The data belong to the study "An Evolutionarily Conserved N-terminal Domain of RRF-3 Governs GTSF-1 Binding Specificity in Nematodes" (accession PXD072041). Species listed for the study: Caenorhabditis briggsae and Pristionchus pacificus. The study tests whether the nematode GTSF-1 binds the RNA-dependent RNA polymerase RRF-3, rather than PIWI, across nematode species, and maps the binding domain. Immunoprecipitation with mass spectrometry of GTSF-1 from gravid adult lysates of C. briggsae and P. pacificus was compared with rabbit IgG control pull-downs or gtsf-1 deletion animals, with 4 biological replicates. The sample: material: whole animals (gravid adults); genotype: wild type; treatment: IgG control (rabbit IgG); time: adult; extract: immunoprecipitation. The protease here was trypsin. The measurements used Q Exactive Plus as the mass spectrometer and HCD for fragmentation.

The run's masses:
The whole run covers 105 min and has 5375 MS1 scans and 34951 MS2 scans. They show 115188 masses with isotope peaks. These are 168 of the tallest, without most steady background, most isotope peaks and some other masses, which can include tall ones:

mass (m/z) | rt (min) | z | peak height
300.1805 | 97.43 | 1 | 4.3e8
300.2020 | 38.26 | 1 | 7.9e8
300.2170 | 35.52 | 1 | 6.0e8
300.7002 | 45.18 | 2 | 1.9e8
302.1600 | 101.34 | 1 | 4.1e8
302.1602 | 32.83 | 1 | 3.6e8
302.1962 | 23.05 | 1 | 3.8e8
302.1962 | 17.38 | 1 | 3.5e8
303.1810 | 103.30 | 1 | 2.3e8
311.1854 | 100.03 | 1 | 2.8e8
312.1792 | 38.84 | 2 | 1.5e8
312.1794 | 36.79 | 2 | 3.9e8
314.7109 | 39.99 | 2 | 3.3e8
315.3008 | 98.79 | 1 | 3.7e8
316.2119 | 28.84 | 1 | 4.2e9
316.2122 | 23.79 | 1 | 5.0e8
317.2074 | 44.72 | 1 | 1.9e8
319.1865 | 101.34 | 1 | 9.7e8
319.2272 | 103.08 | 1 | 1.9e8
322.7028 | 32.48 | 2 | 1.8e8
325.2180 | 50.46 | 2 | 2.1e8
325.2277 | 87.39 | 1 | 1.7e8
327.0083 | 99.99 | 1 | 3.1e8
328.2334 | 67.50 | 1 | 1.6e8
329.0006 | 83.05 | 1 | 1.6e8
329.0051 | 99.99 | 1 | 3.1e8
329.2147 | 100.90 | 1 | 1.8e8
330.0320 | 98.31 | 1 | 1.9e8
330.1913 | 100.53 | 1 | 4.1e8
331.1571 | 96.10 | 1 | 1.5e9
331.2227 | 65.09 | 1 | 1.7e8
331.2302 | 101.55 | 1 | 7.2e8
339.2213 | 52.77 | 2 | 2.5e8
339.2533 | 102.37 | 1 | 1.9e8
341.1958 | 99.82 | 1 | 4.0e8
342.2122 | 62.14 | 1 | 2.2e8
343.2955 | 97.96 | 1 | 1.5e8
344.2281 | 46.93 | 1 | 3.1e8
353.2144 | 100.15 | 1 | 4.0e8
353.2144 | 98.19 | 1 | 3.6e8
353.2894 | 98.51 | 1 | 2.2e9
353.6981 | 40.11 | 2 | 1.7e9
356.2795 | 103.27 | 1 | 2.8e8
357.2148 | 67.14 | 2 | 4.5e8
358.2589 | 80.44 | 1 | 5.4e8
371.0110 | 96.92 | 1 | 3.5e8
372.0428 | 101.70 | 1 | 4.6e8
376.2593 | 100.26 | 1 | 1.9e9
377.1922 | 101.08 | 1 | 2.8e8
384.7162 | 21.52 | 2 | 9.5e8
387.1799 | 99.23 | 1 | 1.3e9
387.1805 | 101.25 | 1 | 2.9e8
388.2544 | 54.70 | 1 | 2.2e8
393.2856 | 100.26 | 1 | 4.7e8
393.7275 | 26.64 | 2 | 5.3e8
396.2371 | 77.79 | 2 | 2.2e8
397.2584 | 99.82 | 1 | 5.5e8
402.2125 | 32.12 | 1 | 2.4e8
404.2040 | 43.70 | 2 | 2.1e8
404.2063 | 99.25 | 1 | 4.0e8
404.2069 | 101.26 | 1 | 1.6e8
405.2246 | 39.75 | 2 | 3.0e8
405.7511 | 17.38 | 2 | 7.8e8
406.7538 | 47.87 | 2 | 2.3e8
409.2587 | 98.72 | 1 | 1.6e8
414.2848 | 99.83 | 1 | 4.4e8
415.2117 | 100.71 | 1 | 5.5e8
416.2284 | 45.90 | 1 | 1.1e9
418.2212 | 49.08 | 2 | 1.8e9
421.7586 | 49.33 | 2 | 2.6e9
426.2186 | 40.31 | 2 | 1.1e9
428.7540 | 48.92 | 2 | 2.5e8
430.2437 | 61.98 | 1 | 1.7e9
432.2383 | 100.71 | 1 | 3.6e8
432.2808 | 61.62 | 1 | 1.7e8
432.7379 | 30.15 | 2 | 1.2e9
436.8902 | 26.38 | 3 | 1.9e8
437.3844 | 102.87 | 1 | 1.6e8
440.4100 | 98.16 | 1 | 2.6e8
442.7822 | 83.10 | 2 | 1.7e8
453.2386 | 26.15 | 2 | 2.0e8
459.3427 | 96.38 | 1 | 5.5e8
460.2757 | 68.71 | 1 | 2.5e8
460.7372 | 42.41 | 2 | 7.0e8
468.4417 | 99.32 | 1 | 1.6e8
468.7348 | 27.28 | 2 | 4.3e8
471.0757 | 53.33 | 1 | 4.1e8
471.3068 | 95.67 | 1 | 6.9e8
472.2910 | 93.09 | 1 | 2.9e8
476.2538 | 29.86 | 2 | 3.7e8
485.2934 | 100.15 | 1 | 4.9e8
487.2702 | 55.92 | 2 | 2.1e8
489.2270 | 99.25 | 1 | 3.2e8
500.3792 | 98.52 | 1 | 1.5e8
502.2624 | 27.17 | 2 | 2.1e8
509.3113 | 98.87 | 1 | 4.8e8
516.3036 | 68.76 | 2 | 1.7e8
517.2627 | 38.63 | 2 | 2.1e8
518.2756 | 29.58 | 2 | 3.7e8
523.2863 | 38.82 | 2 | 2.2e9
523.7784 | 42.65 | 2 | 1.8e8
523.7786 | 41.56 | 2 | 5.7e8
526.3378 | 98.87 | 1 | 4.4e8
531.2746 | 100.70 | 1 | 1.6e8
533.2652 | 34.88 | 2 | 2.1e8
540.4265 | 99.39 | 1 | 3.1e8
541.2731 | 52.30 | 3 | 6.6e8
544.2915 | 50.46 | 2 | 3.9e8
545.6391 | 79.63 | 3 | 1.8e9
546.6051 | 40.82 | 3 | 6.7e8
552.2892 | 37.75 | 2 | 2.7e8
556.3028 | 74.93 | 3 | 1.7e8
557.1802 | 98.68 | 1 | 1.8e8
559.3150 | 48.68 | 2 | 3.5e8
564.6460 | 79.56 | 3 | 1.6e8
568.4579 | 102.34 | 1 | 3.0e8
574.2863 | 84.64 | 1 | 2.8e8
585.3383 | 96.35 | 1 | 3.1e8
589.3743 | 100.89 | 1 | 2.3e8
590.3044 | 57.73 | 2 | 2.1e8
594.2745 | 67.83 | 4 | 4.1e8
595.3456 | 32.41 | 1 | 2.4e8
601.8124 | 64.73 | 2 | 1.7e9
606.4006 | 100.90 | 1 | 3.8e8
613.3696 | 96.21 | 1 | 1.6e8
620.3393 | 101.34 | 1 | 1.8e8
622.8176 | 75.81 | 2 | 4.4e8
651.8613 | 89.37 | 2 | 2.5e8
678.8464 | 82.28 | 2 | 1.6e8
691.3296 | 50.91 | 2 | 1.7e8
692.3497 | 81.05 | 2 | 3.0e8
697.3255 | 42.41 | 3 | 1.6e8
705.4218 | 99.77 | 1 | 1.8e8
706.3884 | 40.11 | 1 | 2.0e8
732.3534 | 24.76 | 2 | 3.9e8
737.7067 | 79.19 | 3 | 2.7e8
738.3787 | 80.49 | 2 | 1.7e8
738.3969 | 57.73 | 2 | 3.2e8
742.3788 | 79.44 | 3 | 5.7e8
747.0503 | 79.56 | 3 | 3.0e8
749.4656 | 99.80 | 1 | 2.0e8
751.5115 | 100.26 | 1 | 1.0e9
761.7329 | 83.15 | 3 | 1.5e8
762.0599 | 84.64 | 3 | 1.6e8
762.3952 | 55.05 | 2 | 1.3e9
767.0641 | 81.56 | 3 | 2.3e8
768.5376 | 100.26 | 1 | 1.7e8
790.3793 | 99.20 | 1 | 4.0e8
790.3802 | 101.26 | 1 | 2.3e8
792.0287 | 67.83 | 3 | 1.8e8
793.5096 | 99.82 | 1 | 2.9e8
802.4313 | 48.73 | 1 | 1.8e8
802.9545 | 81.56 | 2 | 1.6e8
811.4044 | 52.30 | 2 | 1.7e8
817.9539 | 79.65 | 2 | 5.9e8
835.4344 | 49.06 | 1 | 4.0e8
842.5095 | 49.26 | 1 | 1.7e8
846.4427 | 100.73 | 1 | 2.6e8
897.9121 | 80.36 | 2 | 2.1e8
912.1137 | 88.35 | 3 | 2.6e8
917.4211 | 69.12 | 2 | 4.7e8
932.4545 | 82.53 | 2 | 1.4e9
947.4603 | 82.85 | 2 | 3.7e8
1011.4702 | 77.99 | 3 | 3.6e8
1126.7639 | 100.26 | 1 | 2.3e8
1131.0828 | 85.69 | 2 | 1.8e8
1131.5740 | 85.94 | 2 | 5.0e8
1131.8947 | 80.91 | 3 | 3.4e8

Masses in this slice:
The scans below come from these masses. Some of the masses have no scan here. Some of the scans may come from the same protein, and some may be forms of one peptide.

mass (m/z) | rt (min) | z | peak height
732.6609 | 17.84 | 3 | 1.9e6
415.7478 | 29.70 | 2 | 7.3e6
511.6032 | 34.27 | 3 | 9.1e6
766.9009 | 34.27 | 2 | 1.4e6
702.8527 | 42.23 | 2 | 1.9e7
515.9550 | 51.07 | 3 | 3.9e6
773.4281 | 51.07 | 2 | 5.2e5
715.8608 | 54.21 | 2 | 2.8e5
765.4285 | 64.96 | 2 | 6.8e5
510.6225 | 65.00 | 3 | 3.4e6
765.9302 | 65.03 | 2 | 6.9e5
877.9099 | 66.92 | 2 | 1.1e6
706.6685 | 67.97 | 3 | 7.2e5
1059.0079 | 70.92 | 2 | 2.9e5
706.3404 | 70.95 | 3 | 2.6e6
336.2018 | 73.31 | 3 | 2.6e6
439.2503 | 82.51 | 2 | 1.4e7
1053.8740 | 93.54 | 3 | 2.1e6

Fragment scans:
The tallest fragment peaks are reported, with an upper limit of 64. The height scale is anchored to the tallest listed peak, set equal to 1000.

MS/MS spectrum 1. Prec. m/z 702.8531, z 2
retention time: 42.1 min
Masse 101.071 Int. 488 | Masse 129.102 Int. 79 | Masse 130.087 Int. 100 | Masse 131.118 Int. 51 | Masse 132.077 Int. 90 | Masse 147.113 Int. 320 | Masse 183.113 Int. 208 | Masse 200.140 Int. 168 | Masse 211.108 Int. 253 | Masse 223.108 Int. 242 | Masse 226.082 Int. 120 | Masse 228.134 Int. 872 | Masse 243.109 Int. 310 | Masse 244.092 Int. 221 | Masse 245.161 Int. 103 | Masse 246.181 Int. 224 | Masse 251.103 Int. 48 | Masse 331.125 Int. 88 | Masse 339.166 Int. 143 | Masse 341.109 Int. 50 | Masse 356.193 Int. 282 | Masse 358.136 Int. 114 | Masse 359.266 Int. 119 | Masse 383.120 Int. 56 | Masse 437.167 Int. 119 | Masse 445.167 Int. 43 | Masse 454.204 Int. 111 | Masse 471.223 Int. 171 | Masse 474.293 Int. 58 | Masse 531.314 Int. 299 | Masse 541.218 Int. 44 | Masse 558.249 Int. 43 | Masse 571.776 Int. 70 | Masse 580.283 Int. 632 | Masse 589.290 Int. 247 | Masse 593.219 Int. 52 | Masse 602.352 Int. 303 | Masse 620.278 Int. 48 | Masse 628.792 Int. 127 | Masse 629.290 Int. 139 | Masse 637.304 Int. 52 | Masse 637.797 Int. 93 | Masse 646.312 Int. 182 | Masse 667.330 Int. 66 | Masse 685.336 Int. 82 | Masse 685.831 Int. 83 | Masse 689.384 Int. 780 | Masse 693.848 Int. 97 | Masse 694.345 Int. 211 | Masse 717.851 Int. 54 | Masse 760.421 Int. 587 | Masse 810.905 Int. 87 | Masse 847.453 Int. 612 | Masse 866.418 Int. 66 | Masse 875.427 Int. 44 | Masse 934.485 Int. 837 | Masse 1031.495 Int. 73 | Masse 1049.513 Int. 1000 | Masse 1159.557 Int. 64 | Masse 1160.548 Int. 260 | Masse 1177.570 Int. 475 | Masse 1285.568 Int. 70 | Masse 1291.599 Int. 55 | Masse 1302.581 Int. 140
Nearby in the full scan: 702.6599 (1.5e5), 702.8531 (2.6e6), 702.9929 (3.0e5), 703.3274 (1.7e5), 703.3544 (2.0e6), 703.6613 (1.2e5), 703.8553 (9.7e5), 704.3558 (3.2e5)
Assignments: 147.113 y1 +K | 246.181 y2 +V | 359.266 y3 +I | 474.293 y4 +D | 531.314 y5 +G | 602.352 y6 +A | 689.384 y7 +S | 760.421 y8 +A | 847.453 y9 +S | 934.485 y10 +S | 1049.513 y11 +D | 1177.570 y12 +Q | 589.290 y12^2 | 646.312 y13^2 +N | 228.134 b2 +LN | 356.193 b3 +Q | 471.223 b4 +D | 558.249 b5 +S | 129.102 y1-H2O | 130.087 y1-NH3 | 1031.495 y11-H2O | 1159.557 y12-H2O | 1160.548 y12-NH3 | 580.283 y12-H2O^2 | 637.304 y13-H2O^2 | 637.797 y13-NH3^2 | 211.108 b2-NH3 | 339.166 b3-NH3 | 200.140 a2 | 693.848 parent-H2O^2 | 694.345 parent-NH3^2 | 243.109 int(NQ) | 244.092 int(QD) | 331.125 int(QDS) | 358.136 int(NQD) | 445.167 int(NQDS) | 101.071 Imm-Q
Proposed peptide: LNQDSSASAGDIVK, 0.99

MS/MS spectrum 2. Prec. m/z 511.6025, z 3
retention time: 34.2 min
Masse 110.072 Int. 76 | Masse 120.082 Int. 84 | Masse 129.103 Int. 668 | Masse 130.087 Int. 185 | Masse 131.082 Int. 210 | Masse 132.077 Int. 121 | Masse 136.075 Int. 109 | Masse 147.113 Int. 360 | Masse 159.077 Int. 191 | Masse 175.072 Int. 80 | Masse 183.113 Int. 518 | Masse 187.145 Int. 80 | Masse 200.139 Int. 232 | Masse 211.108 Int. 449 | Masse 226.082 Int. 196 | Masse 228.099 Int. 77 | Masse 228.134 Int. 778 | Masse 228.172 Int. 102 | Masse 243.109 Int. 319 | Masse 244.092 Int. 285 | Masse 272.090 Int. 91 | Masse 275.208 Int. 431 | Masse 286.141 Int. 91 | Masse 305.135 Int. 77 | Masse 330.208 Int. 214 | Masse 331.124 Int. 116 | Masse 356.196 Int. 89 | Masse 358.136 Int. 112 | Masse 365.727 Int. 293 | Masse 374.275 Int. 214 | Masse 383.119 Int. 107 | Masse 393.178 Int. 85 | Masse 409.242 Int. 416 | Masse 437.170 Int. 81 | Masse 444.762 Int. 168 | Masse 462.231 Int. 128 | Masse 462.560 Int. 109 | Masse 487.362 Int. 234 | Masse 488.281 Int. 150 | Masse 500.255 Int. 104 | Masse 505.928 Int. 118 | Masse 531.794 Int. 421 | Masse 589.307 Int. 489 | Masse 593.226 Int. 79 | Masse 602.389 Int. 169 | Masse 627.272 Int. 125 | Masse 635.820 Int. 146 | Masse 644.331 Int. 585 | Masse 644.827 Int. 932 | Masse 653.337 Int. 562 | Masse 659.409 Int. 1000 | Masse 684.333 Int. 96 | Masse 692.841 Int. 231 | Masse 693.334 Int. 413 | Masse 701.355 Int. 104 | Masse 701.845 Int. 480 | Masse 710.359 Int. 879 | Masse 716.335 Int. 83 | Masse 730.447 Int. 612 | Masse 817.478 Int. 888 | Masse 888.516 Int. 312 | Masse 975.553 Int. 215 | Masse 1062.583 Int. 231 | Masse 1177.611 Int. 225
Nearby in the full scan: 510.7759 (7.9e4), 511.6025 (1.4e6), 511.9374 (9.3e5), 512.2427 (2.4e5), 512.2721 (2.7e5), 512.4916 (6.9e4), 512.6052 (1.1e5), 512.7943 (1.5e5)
Compared with scan 1, this peptide measures about 128.09 Da heavier. Recurring here: scan 1's b2, b3 and y1. Moved by the same mass: scan 1's y2 to 374.275 (y3 here), y3 to 487.362 (y4 here), y4 to 602.389 (y5 here), y5 to 659.409 (y6 here), y6 to 730.447 (y7 here).
Assignments: 147.113 y1 +K | 275.208 y2 +K | 374.275 y3 +V | 487.362 y4 +I | 602.389 y5 +D | 659.409 y6 +G | 330.208 y6^2 | 730.447 y7 +A | 365.727 y7^2 | 817.478 y8 +S | 409.242 y8^2 | 888.516 y9 +A | 444.762 y9^2 | 975.553 y10 +S | 488.281 y10^2 | 1062.583 y11 +S | 531.794 y11^2 | 1177.611 y12 +D | 589.307 y12^2 | 653.337 y13^2 +Q | 710.359 y14^2 +N | 228.134 b2 +LN | 356.196 b3 +Q | 129.103 y1-H2O | 130.087 y1-NH3 | 644.331 y13-H2O^2 | 644.827 y13-NH3^2 | 701.355 y14-H2O^2 | 701.845 y14-NH3^2 | 211.108 b2-NH3 | 627.272 b6-H2O | 200.139 a2 | 505.928 parent-NH3^3 | 131.082 int(SA-CO) | 159.077 int(SA) | 175.072 int(SS) | 228.172 int(VK) | 243.109 int(NQ) | 244.092 int(QD) | 286.141 int(GDI) | 331.124 int(QDS) | 358.136 int(NQD)
Proposed peptide: LNQDSSASAGDIVKK, 0.99

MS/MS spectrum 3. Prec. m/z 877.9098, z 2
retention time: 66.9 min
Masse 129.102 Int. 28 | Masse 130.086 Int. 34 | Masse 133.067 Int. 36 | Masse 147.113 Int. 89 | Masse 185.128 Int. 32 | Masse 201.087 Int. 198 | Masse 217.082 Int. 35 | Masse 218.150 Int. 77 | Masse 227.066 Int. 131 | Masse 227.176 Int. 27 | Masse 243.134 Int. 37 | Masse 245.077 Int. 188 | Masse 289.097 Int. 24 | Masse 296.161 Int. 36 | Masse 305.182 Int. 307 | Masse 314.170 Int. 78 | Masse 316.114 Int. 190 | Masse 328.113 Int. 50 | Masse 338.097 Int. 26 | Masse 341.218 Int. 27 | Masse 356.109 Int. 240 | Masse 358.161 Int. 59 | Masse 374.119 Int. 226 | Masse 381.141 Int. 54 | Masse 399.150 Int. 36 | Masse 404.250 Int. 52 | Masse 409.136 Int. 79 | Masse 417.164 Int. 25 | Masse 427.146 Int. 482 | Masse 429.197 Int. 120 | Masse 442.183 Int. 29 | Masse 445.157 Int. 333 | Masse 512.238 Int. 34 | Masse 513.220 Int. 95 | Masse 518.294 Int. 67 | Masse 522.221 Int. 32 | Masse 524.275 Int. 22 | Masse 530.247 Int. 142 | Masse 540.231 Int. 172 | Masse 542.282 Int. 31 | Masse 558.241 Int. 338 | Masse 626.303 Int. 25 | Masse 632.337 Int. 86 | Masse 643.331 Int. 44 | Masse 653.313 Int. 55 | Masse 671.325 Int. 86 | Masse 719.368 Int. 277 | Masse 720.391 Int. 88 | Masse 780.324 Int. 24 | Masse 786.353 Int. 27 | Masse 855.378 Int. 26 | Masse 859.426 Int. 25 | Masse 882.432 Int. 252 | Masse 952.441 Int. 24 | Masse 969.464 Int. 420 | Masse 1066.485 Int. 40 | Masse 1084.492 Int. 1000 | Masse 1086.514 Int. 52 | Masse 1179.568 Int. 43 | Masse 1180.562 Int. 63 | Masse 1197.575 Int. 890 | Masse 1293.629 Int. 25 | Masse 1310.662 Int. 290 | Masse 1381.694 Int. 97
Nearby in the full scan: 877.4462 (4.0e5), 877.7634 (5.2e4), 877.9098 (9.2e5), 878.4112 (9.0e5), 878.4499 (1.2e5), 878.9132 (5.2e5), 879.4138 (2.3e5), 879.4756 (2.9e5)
Assignments: 147.113 y1 +K | 218.150 y2 +A | 305.182 y3 +S | 404.250 y4 +V | 518.294 y5 +N | 632.337 y6 +N | 719.368 y7 +S | 882.432 y8 +Y | 969.464 y9 +S | 1084.492 y10 +D | 1197.575 y11 +L | 1310.662 y12 +L | 1381.694 y13 +A | 245.077 b2 +ED | 374.119 b3 +E | 445.157 b4 +A | 558.241 b5 +L | 671.325 b6 +L | 786.353 b7 +D | 129.102 y1-H2O | 130.086 y1-NH3 | 952.441 y9-NH3 | 1066.485 y10-H2O | 1179.568 y11-H2O | 1293.629 y12-NH3 | 227.066 b2-H2O | 356.109 b3-H2O | 427.146 b4-H2O | 540.231 b5-H2O | 653.313 b6-H2O | 855.378 b8-H2O | 217.082 a2 | 417.164 a4 | 530.247 a5 | 643.331 a6 | 185.128 int(AL) | 201.087 int(EA) | 227.176 int(LL) | 296.161 int(EAL-H2O) | 314.170 int(EAL) | 316.114 int(DEA) | 429.197 int(DEAL)
Proposed peptide: EDEALLDSYSNNVSAK, 0.99

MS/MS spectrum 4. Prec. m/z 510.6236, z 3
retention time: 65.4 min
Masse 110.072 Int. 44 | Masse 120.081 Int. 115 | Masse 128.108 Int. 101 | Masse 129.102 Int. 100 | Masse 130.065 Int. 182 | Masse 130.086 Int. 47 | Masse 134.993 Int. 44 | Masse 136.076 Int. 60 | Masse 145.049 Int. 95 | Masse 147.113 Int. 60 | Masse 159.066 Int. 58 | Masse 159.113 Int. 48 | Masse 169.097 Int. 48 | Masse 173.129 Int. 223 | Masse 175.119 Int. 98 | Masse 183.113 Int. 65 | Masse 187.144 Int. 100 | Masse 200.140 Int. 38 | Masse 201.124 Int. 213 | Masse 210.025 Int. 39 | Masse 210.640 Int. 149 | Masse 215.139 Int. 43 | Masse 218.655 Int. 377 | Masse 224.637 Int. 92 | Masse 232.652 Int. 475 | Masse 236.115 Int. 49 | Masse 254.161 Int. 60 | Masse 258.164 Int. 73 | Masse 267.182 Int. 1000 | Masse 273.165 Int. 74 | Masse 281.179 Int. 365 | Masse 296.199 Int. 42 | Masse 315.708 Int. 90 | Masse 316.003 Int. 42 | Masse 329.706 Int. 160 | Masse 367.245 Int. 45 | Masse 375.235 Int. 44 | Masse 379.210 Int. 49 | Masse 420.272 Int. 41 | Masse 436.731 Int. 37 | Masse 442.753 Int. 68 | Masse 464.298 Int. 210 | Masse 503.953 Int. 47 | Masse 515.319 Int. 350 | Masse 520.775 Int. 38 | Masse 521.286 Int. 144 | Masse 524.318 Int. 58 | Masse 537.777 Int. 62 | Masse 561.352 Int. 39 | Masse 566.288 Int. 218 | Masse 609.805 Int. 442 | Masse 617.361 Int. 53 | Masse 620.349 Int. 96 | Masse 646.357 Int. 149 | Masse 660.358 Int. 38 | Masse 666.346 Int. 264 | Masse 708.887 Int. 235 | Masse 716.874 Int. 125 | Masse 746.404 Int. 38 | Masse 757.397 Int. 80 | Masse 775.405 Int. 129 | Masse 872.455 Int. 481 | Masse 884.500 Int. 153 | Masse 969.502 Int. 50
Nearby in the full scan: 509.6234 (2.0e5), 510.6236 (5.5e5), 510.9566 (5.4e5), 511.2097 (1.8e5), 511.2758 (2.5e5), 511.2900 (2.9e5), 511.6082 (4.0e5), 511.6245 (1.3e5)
Assignments: 147.113 y1 +K | 515.319 y5 | 258.164 y5^2 | 646.357 y6 +M | 775.405 y7 +E | 872.455 y8 +P | 436.731 y8^2 | 969.502 y9 +P | 660.358 y12^2 +RPP | 708.887 y13^2 +P | 367.245 b3 +LPR | 464.298 b4 +P | 232.652 b4^2 | 561.352 b5 +P | 281.179 b5^2 | 329.706 b6^2 +P | 884.500 b8 +PE | 442.753 b8^2 | 129.102 y1-H2O | 130.086 y1-NH3 | 201.124 y4-NH3^2 | 757.397 y7-H2O | 175.119 b3-H2O^2 | 169.097 int(PA) | 254.161 int(PR)
Proposed peptide: LPRPPPPEMPASLK, 0.99

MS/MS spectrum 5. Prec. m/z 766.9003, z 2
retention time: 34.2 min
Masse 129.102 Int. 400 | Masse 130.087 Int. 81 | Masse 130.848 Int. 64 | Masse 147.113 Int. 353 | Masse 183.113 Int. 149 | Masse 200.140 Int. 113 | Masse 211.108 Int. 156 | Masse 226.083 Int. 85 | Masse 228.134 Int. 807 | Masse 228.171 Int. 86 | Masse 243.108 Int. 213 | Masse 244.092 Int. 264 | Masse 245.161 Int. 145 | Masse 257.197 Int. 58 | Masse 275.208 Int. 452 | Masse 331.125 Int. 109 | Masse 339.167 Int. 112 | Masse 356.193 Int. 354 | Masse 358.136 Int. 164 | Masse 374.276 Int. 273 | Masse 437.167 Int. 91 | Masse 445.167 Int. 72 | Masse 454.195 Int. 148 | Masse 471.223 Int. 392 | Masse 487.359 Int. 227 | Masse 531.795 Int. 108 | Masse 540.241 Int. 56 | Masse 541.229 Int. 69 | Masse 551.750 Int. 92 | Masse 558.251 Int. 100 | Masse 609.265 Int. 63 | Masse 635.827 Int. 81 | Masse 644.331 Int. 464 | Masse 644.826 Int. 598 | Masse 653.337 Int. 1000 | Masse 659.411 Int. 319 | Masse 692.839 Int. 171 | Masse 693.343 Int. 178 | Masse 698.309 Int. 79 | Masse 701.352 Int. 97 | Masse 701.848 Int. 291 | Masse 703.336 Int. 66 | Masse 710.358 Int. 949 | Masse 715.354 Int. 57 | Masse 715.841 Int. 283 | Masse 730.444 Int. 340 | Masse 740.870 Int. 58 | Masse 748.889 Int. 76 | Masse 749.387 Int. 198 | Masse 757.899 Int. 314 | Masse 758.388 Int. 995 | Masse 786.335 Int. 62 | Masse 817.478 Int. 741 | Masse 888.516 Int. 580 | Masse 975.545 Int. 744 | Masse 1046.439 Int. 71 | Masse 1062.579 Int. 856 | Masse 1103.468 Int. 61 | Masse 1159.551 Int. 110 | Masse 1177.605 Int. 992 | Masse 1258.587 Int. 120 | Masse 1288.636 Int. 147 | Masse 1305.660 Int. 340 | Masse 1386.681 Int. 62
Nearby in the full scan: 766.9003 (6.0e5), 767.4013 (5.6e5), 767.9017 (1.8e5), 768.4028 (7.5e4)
Same neutral mass as scan 2, in a different charge state and at about the same time. Recurring here: that scan's y8, y9, y10, y11, y11^2, y12, y13^2 and y14^2.
Assignments: 147.113 y1 +K | 275.208 y2 +K | 374.276 y3 +V | 487.359 y4 +I | 659.411 y6 +GD | 730.444 y7 +A | 817.478 y8 +S | 888.516 y9 +A | 975.545 y10 +S | 1062.579 y11 +S | 531.795 y11^2 | 1177.605 y12 +D | 1305.660 y13 +Q | 653.337 y13^2 | 710.358 y14^2 +N | 228.134 b2 +LN | 356.193 b3 +Q | 471.223 b4 +D | 558.251 b5 +S | 1046.439 b11 | 1258.587 b13 +IV | 1386.681 b14 +K | 129.102 y1-H2O | 130.087 y1-NH3 | 257.197 y2-H2O | 1288.636 y13-NH3 | 644.331 y13-H2O^2 | 644.826 y13-NH3^2 | 701.352 y14-H2O^2 | 701.848 y14-NH3^2 | 211.108 b2-NH3 | 339.167 b3-NH3 | 454.195 b4-NH3 | 540.241 b5-H2O | 541.229 b5-NH3 | 698.309 b7-H2O | 200.140 a2 | 757.899 parent-H2O^2 | 758.388 parent-NH3^2 | 228.171 int(VK) | 243.108 int(NQ) | 244.092 int(QD) | 331.125 int(QDS) | 358.136 int(NQD) | 445.167 int(NQDS)
Proposed peptide: LNQDSSASAGDIVKK, 0.99

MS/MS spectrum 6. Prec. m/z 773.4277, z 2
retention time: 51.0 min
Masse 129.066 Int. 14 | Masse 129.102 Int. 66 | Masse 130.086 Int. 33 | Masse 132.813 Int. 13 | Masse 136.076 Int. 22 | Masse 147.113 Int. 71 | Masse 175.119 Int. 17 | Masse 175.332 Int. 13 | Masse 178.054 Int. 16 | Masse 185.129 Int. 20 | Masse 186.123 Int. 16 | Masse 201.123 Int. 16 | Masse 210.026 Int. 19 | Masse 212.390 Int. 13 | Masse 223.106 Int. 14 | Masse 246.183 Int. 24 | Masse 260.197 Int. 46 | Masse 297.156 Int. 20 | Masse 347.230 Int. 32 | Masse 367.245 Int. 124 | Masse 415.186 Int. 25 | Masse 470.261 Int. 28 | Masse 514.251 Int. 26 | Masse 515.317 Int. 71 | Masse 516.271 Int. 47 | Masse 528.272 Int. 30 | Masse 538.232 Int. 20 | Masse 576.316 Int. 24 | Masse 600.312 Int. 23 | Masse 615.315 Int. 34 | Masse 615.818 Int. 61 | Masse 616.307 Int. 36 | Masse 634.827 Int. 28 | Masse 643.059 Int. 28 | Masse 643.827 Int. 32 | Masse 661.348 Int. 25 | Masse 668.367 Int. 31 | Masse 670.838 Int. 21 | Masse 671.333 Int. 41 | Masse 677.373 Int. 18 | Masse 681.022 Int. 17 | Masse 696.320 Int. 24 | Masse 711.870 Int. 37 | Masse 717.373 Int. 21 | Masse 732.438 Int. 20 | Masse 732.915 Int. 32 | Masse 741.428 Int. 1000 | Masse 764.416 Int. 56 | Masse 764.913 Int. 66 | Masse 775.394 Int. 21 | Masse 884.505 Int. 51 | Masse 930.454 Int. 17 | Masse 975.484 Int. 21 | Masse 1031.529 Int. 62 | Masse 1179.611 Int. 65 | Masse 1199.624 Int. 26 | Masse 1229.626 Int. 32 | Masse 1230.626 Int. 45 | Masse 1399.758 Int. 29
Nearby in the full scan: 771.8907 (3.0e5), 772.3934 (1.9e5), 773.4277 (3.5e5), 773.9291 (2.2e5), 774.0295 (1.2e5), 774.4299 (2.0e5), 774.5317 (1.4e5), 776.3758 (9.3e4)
Compared with scan 4, this peptide measures about 15.99 Da heavier. Recurring here: scan 4's b3, b8, y1 and y5. Moved by the same mass, divided by the ion's charge: that scan's y12^2 to 668.367.
Assignments: 147.113 y1 +K | 260.197 y2 +L | 347.230 y3 +S | 515.317 y5 +PA | 1179.611 y11 | 668.367 y12^2 +R | 367.245 b3 +LPR | 884.505 b8 | 1031.529 b9 +M(ox) | 516.271 b9^2 | 1199.624 b11 +PA | 600.312 b11^2 | 643.827 b12^2 +S | 1399.758 b13 +L | 129.102 y1-H2O | 130.086 y1-NH3 | 634.827 b12-H2O^2 | 741.428 parent-CH4SO^2 | 764.416 parent-H2O^2 | 764.913 parent-NH3^2
Proposed peptide: LPRPPPPEM(ox)PASLK, 0.99

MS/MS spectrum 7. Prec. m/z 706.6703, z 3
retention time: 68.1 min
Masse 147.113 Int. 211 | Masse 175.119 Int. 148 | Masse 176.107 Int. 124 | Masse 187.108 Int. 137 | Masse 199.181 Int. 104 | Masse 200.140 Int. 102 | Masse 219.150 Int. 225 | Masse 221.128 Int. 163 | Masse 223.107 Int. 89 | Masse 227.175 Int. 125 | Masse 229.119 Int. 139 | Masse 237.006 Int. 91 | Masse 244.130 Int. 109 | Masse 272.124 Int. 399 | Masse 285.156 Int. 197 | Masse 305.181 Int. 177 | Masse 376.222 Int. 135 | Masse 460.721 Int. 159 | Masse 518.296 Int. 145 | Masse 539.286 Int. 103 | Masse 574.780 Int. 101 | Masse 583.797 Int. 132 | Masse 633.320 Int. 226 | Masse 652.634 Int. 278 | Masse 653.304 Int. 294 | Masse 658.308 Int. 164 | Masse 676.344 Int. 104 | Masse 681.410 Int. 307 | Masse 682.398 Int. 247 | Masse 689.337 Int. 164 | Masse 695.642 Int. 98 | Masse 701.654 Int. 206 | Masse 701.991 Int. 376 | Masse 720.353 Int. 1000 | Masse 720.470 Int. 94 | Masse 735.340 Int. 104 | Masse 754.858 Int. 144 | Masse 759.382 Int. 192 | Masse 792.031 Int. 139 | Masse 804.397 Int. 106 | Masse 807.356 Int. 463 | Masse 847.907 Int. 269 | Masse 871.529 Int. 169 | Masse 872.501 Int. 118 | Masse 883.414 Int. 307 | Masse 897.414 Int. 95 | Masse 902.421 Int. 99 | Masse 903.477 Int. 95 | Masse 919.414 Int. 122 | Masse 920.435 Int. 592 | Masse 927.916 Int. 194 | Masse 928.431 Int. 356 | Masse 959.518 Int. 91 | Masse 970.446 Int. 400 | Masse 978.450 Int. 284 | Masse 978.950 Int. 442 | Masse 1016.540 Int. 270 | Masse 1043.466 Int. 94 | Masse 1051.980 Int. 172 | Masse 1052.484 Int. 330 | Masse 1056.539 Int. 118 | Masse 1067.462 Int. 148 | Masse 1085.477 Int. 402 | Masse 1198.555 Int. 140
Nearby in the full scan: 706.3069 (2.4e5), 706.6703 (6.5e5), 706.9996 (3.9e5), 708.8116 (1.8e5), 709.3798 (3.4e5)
Compared with scan 3, the neutral mass is about 363.18 Da heavier. The peaks in common include scan 3's y1, y3 and y5.
Assignments: 147.113 y1 +K | 305.181 y3 +SA | 518.296 y5 +NV | 633.320 y6 +N(deam) | 720.353 y7 +S | 883.414 y8 +Y | 970.446 y9 +S | 1085.477 y10 +D | 1198.555 y11 +L | 807.356 b7 | 920.435 b8 +L | 460.721 b8^2 | 574.780 b10^2 +LD | 200.140 y2-H2O | 1067.462 y10-H2O | 902.421 b8-H2O
Proposed peptide: FSKEDEALLDSYSN(deam)NVSAK, 0.90; or FSKEDEALLDSYSNN(deam)VSAK, 0.10
Too few site-determining ions to place the modification firmly.

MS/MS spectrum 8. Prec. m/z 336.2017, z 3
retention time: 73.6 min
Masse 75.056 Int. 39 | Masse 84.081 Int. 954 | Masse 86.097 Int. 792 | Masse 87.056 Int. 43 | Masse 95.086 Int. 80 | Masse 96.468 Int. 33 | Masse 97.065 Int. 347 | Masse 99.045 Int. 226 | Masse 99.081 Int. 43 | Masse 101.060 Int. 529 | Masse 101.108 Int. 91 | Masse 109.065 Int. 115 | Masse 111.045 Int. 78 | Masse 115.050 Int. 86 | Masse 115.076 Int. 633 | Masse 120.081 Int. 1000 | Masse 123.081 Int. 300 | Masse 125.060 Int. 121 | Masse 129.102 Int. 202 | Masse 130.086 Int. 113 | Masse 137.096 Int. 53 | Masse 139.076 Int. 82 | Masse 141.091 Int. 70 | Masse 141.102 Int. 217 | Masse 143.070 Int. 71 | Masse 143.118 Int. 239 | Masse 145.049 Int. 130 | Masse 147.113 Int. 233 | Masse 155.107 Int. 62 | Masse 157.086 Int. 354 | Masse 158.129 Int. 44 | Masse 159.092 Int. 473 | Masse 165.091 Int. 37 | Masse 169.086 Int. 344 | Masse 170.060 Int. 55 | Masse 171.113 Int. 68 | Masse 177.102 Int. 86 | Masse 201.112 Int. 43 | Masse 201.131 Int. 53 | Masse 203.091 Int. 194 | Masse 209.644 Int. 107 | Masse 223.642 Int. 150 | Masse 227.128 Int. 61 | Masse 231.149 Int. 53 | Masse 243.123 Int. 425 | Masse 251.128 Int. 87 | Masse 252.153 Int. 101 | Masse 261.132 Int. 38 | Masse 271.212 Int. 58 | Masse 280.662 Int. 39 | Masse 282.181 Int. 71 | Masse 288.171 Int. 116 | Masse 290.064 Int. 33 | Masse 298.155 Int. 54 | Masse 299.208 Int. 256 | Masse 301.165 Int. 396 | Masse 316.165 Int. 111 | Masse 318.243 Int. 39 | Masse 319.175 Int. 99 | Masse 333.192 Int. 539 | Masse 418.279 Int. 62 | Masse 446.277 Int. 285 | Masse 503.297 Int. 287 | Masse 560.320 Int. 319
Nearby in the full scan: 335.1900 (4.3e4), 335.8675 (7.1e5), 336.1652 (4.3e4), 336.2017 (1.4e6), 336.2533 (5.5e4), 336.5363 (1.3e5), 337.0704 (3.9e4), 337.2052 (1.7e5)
Assignments: 147.113 y1 +K | 333.192 y2 +W | 299.208 b3 +KLG | 446.277 b4 +F | 223.642 b4^2 | 503.297 b5 +G | 252.153 b5^2 | 560.320 b6 +G | 280.662 b6^2 | 129.102 y1-H2O | 130.086 y1-NH3 | 316.165 y2-NH3 | 282.181 b3-NH3 | 141.102 b3-H2O^2 | 101.108 a1 | 271.212 a3 | 418.279 a4 | 87.056 int(GG-CO) | 115.050 int(GG) | 143.118 int(LG-CO) | 171.113 int(LG) | 84.081 Imm-K-NH3 | 86.097 Imm-L/I | 120.081 Imm-F | 159.092 Imm-W
Proposed peptide: KLGFGGLWK at M+1, 0.98

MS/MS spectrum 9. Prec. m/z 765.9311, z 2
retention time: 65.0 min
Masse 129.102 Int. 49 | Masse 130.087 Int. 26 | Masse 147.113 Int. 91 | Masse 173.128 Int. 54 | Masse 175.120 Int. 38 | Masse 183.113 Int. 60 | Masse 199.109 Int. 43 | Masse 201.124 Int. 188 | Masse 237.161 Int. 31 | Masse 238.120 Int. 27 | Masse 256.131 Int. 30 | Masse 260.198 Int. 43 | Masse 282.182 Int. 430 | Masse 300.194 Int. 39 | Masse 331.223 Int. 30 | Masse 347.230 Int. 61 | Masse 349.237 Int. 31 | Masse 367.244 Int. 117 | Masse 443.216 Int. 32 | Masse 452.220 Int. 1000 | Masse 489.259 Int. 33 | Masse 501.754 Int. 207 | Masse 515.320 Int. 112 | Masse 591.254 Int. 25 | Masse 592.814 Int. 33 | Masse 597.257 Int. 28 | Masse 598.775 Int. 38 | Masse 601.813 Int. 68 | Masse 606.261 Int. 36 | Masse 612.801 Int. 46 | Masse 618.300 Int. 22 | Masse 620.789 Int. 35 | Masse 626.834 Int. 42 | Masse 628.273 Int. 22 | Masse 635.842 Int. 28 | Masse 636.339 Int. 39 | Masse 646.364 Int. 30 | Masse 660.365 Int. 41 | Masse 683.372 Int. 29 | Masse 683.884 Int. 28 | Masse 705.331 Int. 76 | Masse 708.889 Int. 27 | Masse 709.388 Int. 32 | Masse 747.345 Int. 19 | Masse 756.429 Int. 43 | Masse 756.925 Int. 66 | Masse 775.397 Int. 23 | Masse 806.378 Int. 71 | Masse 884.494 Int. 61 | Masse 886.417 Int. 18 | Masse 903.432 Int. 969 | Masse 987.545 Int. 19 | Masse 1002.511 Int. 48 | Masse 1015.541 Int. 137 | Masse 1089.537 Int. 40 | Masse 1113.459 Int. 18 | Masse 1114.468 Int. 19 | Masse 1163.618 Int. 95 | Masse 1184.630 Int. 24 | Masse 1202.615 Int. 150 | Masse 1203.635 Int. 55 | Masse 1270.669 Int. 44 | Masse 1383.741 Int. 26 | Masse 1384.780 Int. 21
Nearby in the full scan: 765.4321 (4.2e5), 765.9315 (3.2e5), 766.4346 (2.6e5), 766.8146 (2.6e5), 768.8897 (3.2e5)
Assignments: 147.113 y1 +K | 260.198 y2 +L | 347.230 y3 +S | 515.320 y5 +PA | 646.364 y6 +M | 775.397 y7 +E | 1163.618 y11 | 660.365 y12^2 +R | 708.889 y13^2 +P | 367.244 b3 +LPR | 884.494 b8 | 1015.541 b9 +M | 1270.669 b12 +PAS | 635.842 b12^2 | 1383.741 b13 +L | 129.102 y1-H2O | 130.087 y1-NH3 | 349.237 b3-H2O | 626.834 b12-H2O^2 | 683.372 b13-H2O^2 | 987.545 a9 | 756.429 parent-H2O^2 | 756.925 parent-NH3^2 | 238.120 int(PAS-H2O) | 256.131 int(PAS) | 636.339 b12^2+i | 709.388 y13^2+i
Proposed peptide: LPRPPPPEMPASLK at M+1, 0.99

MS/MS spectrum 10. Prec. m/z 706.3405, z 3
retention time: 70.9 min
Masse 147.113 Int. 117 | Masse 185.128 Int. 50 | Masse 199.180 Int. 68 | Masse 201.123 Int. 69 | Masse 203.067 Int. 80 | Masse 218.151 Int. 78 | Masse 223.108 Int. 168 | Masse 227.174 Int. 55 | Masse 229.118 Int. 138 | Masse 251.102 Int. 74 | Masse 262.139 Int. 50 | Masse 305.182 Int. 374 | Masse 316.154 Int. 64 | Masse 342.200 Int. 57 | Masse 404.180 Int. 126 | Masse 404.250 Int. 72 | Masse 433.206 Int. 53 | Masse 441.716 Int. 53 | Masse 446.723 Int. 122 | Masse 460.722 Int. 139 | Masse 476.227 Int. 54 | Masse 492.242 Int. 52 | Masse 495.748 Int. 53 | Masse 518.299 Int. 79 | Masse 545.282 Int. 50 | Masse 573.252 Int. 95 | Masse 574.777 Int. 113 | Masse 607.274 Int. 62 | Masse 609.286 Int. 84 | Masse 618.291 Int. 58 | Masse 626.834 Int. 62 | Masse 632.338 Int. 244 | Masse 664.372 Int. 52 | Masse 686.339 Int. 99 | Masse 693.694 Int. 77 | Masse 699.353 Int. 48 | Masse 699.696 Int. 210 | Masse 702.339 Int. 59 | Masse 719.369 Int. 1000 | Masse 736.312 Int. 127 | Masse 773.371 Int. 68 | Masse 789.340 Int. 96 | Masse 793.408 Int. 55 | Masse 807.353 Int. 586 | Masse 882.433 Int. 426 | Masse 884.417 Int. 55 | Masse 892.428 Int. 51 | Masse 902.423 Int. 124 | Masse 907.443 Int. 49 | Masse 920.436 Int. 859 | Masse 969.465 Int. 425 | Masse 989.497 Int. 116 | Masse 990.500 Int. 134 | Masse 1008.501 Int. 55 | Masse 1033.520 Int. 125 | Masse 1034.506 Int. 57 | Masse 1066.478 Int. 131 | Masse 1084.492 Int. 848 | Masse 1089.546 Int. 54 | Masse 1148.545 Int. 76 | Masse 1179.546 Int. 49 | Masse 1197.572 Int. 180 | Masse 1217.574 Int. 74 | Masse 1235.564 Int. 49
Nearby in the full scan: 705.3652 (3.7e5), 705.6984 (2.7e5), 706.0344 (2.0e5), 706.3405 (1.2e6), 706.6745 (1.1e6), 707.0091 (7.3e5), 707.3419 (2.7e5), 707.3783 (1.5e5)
Relative to scan 7, the neutral mass is about 0.99 Da lighter. The peaks in common include that scan's b7, b8, b8^2, b10^2, y1, y3 and y5. Moved by the same mass: scan 7's y6 to 632.338, y7 to 719.369, y8 to 882.433, y9 to 969.465, y10 to 1084.492.
Assignments: 147.113 y1 +K | 218.151 y2 +A | 305.182 y3 +S | 404.250 y4 +V | 518.299 y5 +N | 632.338 y6 +N | 719.369 y7 +S | 882.433 y8 +Y | 441.716 y8^2 | 969.465 y9 +S | 1084.492 y10 +D | 1197.572 y11 +L | 492.242 b4 | 607.274 b5 +D | 736.312 b6 +E | 807.353 b7 +A | 404.180 b7^2 | 920.436 b8 +L | 460.722 b8^2 | 1033.520 b9 +L | 1148.545 b10 +D | 574.777 b10^2 | 618.291 b11^2 +S | 201.123 y2-NH3 | 702.339 y7-NH3 | 433.206 y8-NH3^2 | 476.227 y9-H2O^2 | 1066.478 y10-H2O | 789.340 b7-H2O | 902.423 b8-H2O | 1217.574 b11-H2O | 609.286 b11-H2O^2 | 185.128 int(AL) | 199.180 int(LL-CO) | 203.067 int(DS) | 223.108 int(SY-CO) | 227.174 int(LL) | 229.118 int(LD) | 251.102 int(SY) | 342.200 int(LLD)
Proposed peptide: FSKEDEALLDSYSNNVSAK, 0.99

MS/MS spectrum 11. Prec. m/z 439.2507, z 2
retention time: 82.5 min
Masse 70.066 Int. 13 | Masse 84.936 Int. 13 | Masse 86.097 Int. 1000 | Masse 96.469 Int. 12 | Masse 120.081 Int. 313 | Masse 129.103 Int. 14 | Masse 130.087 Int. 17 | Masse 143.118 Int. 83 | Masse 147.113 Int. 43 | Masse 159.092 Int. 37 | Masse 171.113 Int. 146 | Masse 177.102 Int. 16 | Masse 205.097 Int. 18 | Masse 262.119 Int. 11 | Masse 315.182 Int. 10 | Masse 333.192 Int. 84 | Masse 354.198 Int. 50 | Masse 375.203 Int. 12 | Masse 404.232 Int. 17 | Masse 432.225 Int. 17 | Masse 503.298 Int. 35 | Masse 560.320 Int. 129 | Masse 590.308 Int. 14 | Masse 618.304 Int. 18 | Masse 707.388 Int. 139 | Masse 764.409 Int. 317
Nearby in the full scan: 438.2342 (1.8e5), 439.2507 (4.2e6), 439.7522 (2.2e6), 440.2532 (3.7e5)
Assignments: 147.113 y1 +K | 333.192 y2 +W | 503.298 y4 +GL | 560.320 y5 +G | 707.388 y6 +F | 354.198 y6^2 | 764.409 y7 +G | 171.113 b2 +LG | 375.203 b4 +FG | 432.225 b5 +G | 129.103 y1-H2O | 130.087 y1-NH3 | 315.182 y2-H2O | 143.118 a2 | 404.232 a5 | 177.102 int(GF-CO) | 205.097 int(GF) | 262.119 int(GFG) | 86.097 Imm-L/I | 120.081 Imm-F | 159.092 Imm-W
Proposed peptide: LGFGGLWK, 0.99

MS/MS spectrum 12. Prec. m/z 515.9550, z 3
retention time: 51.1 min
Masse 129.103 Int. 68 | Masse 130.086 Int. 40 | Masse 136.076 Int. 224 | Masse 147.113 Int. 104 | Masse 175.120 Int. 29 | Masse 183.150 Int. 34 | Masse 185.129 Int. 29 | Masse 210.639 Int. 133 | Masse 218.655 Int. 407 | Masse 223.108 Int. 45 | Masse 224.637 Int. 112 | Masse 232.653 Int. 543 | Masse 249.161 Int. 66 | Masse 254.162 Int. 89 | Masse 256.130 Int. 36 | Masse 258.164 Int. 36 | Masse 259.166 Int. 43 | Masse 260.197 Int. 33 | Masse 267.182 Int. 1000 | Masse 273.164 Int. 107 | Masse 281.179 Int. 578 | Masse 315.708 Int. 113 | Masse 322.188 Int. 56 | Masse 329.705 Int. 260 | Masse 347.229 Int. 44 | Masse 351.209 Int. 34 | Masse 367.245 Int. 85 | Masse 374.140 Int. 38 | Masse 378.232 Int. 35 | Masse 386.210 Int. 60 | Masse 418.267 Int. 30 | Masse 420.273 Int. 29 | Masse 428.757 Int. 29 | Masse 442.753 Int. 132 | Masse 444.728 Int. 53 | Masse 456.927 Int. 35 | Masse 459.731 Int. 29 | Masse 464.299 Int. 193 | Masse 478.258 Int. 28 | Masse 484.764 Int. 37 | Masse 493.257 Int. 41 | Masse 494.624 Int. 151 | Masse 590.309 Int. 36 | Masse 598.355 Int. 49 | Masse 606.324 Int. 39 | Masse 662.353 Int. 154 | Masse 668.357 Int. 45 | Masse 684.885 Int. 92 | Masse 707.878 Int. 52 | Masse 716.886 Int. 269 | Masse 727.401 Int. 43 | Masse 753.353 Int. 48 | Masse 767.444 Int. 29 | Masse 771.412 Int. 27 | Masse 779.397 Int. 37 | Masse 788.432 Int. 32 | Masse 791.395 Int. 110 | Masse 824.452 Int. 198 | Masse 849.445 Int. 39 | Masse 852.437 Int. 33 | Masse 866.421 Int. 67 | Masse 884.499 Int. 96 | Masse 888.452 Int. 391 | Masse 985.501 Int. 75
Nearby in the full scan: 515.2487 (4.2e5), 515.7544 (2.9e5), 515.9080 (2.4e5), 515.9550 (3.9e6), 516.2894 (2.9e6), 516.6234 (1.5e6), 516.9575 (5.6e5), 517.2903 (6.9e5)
Same neutral mass as scan 6, in a different charge state and at about the same time. The peaks in common include scan 6's b3, b8, y1, y2, y3 and y12^2.
Assignments: 147.113 y1 +K | 260.197 y2 +L | 347.229 y3 +S | 418.267 y4 +A | 258.164 y5^2 +P | 662.353 y6 +M(ox) | 791.395 y7 +E | 888.452 y8 +P | 444.728 y8^2 | 985.501 y9 +P | 493.257 y9^2 | 590.309 y11^2 +PP | 668.357 y12^2 +R | 716.886 y13^2 +P | 478.258 y13^3 | 367.245 b3 +LPR | 464.299 b4 +P | 232.653 b4^2 | 281.179 b5^2 +P | 329.705 b6^2 +P | 378.232 b7^2 +P | 884.499 b8 +E | 442.753 b8^2 | 129.103 y1-H2O | 130.086 y1-NH3 | 249.161 y5-H2O^2 | 598.355 y6-CH4SO | 727.401 y7-CH4SO | 824.452 y8-CH4SO | 684.885 y13-CH4SO^2 | 707.878 y13-H2O^2 | 175.120 b3-H2O^2 | 183.150 a2 | 494.624 parent-CH4SO^3 | 254.162 int(PR) | 256.130 int(PAS) | 374.140 int(PEM(ox))
Proposed peptide: LPRPPPPEM(ox)PASLK, 0.99

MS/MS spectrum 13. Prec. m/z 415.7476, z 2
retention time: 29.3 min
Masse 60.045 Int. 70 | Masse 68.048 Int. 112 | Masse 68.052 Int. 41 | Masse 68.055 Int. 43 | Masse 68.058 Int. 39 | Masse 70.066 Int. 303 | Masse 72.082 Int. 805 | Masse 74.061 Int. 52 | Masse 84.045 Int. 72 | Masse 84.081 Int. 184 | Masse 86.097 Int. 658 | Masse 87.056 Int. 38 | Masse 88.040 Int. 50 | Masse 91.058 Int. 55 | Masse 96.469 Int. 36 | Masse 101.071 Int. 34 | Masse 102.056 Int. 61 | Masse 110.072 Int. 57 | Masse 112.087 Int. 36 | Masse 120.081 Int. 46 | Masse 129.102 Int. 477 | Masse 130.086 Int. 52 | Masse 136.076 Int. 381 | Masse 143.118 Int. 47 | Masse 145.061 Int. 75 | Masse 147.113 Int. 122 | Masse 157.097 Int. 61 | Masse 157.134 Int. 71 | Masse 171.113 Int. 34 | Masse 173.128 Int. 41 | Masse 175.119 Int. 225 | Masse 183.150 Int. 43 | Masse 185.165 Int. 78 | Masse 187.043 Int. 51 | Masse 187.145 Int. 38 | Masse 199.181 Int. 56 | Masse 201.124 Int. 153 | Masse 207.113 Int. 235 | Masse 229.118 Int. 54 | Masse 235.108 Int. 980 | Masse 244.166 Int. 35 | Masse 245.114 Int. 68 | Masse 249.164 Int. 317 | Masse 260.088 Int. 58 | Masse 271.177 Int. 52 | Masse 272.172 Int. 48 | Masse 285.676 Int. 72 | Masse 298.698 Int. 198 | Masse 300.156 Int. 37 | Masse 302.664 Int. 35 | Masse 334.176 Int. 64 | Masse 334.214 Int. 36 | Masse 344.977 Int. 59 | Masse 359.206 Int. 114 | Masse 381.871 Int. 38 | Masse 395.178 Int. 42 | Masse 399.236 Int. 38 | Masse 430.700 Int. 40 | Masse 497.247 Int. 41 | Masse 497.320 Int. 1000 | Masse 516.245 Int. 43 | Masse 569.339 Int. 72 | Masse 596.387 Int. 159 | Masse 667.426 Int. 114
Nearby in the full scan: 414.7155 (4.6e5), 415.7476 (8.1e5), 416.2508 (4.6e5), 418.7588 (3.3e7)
Assignments: 175.119 y1 +R | 272.172 y2 +P | 497.320 y4 +PK | 249.164 y4^2 | 596.387 y5 +V | 298.698 y5^2 | 667.426 y6 +A | 334.214 y6^2 | 235.108 b2 +YA | 334.176 b3 +V | 207.113 a2 | 143.118 int(AV-CO) | 171.113 int(AV) | 70.066 Imm-P | 72.082 Imm-V | 84.081 Imm-K-NH3 | 112.087 Imm-R-NH3 | 136.076 Imm-Y
Proposed peptide: YAVPKPR, 0.95

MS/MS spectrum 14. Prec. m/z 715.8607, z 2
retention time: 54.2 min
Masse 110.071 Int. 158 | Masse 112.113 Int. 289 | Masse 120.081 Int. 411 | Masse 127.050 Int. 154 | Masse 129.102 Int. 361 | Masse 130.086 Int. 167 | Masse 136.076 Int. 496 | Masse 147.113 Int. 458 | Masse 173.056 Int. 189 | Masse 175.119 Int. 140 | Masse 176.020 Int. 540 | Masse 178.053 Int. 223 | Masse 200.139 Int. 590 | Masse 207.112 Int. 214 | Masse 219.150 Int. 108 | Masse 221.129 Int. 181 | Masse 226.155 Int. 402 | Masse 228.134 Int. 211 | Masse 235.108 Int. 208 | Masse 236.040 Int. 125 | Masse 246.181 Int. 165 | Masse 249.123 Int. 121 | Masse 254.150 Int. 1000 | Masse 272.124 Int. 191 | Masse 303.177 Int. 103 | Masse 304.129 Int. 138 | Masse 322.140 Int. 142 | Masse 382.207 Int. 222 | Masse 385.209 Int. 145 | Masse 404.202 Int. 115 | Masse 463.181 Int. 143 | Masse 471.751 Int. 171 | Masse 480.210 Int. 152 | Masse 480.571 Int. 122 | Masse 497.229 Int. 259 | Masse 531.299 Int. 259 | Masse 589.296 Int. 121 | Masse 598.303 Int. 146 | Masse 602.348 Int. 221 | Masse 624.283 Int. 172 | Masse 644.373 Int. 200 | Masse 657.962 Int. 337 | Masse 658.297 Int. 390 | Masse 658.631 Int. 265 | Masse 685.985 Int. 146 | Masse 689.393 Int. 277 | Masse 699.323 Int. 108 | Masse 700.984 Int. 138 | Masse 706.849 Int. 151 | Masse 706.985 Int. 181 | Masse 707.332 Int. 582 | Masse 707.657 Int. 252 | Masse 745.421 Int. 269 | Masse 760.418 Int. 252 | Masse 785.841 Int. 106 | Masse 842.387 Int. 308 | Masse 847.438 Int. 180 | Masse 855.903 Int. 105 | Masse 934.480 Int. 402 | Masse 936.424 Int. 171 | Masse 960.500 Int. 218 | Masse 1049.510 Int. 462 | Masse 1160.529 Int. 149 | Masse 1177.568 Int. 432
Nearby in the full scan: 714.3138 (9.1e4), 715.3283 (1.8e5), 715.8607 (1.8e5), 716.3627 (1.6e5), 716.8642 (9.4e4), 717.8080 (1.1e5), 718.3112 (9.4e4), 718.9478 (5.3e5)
Compared with scan 1, this peptide measures about 26.02 Da heavier. Shared peaks include that scan's y6, y7, y8, y9, y10, y11, y12 and y12^2. Shifted by that mass: that scan's b2 to 254.150, b3 to 382.207, b4 to 497.229.
Assignments: 147.113 y1 +K | 246.181 y2 +V | 602.348 y6 | 689.393 y7 +S | 760.418 y8 +A | 847.438 y9 +S | 934.480 y10 +S | 1049.510 y11 +D | 1177.568 y12 +Q | 589.296 y12^2 | 254.150 b2 +(+26)-LN | 382.207 b3 +Q | 497.229 b4 +D | 129.102 y1-H2O | 130.086 y1-NH3 | 1160.529 y12-NH3 | 480.210 b4-NH3 | 112.113 a1 | 226.155 a2 | 706.849 parent-H2O^2 | 385.209 int(GDIV)
Proposed peptide: (+26)-LNQDSSASAGDIVK, 0.75

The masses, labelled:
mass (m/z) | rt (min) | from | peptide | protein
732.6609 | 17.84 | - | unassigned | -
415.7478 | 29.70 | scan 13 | YAVPKPR | Mitochondrial carrier protein (A0A8R1V4N9)
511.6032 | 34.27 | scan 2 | LNQDSSASAGDIVKK | Mitochondrial carrier protein (A0A8R1V4N9)
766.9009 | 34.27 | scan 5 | LNQDSSASAGDIVKK | Mitochondrial carrier protein (A0A8R1V4N9)
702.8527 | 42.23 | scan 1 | LNQDSSASAGDIVK | Mitochondrial carrier protein (A0A8R1V4N9)
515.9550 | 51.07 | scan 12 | LPRPPPPEM(ox)PASLK | Mitochondrial carrier protein (A0A8R1V4N9)
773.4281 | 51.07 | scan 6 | LPRPPPPEM(ox)PASLK | Mitochondrial carrier protein (A0A8R1V4N9)
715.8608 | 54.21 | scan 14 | (+26)-LNQDSSASAGDIVK (uncertain) | Mitochondrial carrier protein (A0A8R1V4N9), if the peptide is right
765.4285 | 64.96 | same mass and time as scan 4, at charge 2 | LPRPPPPEMPASLK | Mitochondrial carrier protein (A0A8R1V4N9)
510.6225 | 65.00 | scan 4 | LPRPPPPEMPASLK | Mitochondrial carrier protein (A0A8R1V4N9)
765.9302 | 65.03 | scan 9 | LPRPPPPEMPASLK at M+1 | Mitochondrial carrier protein (A0A8R1V4N9)
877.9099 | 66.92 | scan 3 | EDEALLDSYSNNVSAK | Translocon-associated protein subunit gamma (A0A2A6CBD0)
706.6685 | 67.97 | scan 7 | FSKEDEALLDSYSN(deam)NVSAK (site uncertain) | Translocon-associated protein subunit gamma (A0A2A6CBD0)
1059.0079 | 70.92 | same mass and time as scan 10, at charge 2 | FSKEDEALLDSYSNNVSAK | Translocon-associated protein subunit gamma (A0A2A6CBD0)
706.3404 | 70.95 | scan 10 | FSKEDEALLDSYSNNVSAK | Translocon-associated protein subunit gamma (A0A2A6CBD0)
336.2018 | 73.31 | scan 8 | KLGFGGLWK at M+1 | Mitochondrial carrier protein (A0A8R1V4N9)
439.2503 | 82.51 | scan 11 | LGFGGLWK | Mitochondrial carrier protein (A0A8R1V4N9)
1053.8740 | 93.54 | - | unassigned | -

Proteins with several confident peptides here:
- Scans 1, 2, 4, 5, 6, 8, 9, 11, 12 and 13: 6 peptides of Mitochondrial carrier protein (WBGene00304347, A0A8R1V4N9, Pristionchus pacificus). These scans cover residues 235-241, 278-300 and 329-342 of its 352 residues. Scan 14 may belong here too.
- Scans 3, 7 and 10: 2 peptides of Translocon-associated protein subunit gamma (WBGene00097114, A0A2A6CBD0, Pristionchus pacificus). These scans cover residues 825-843 of its 998 residues.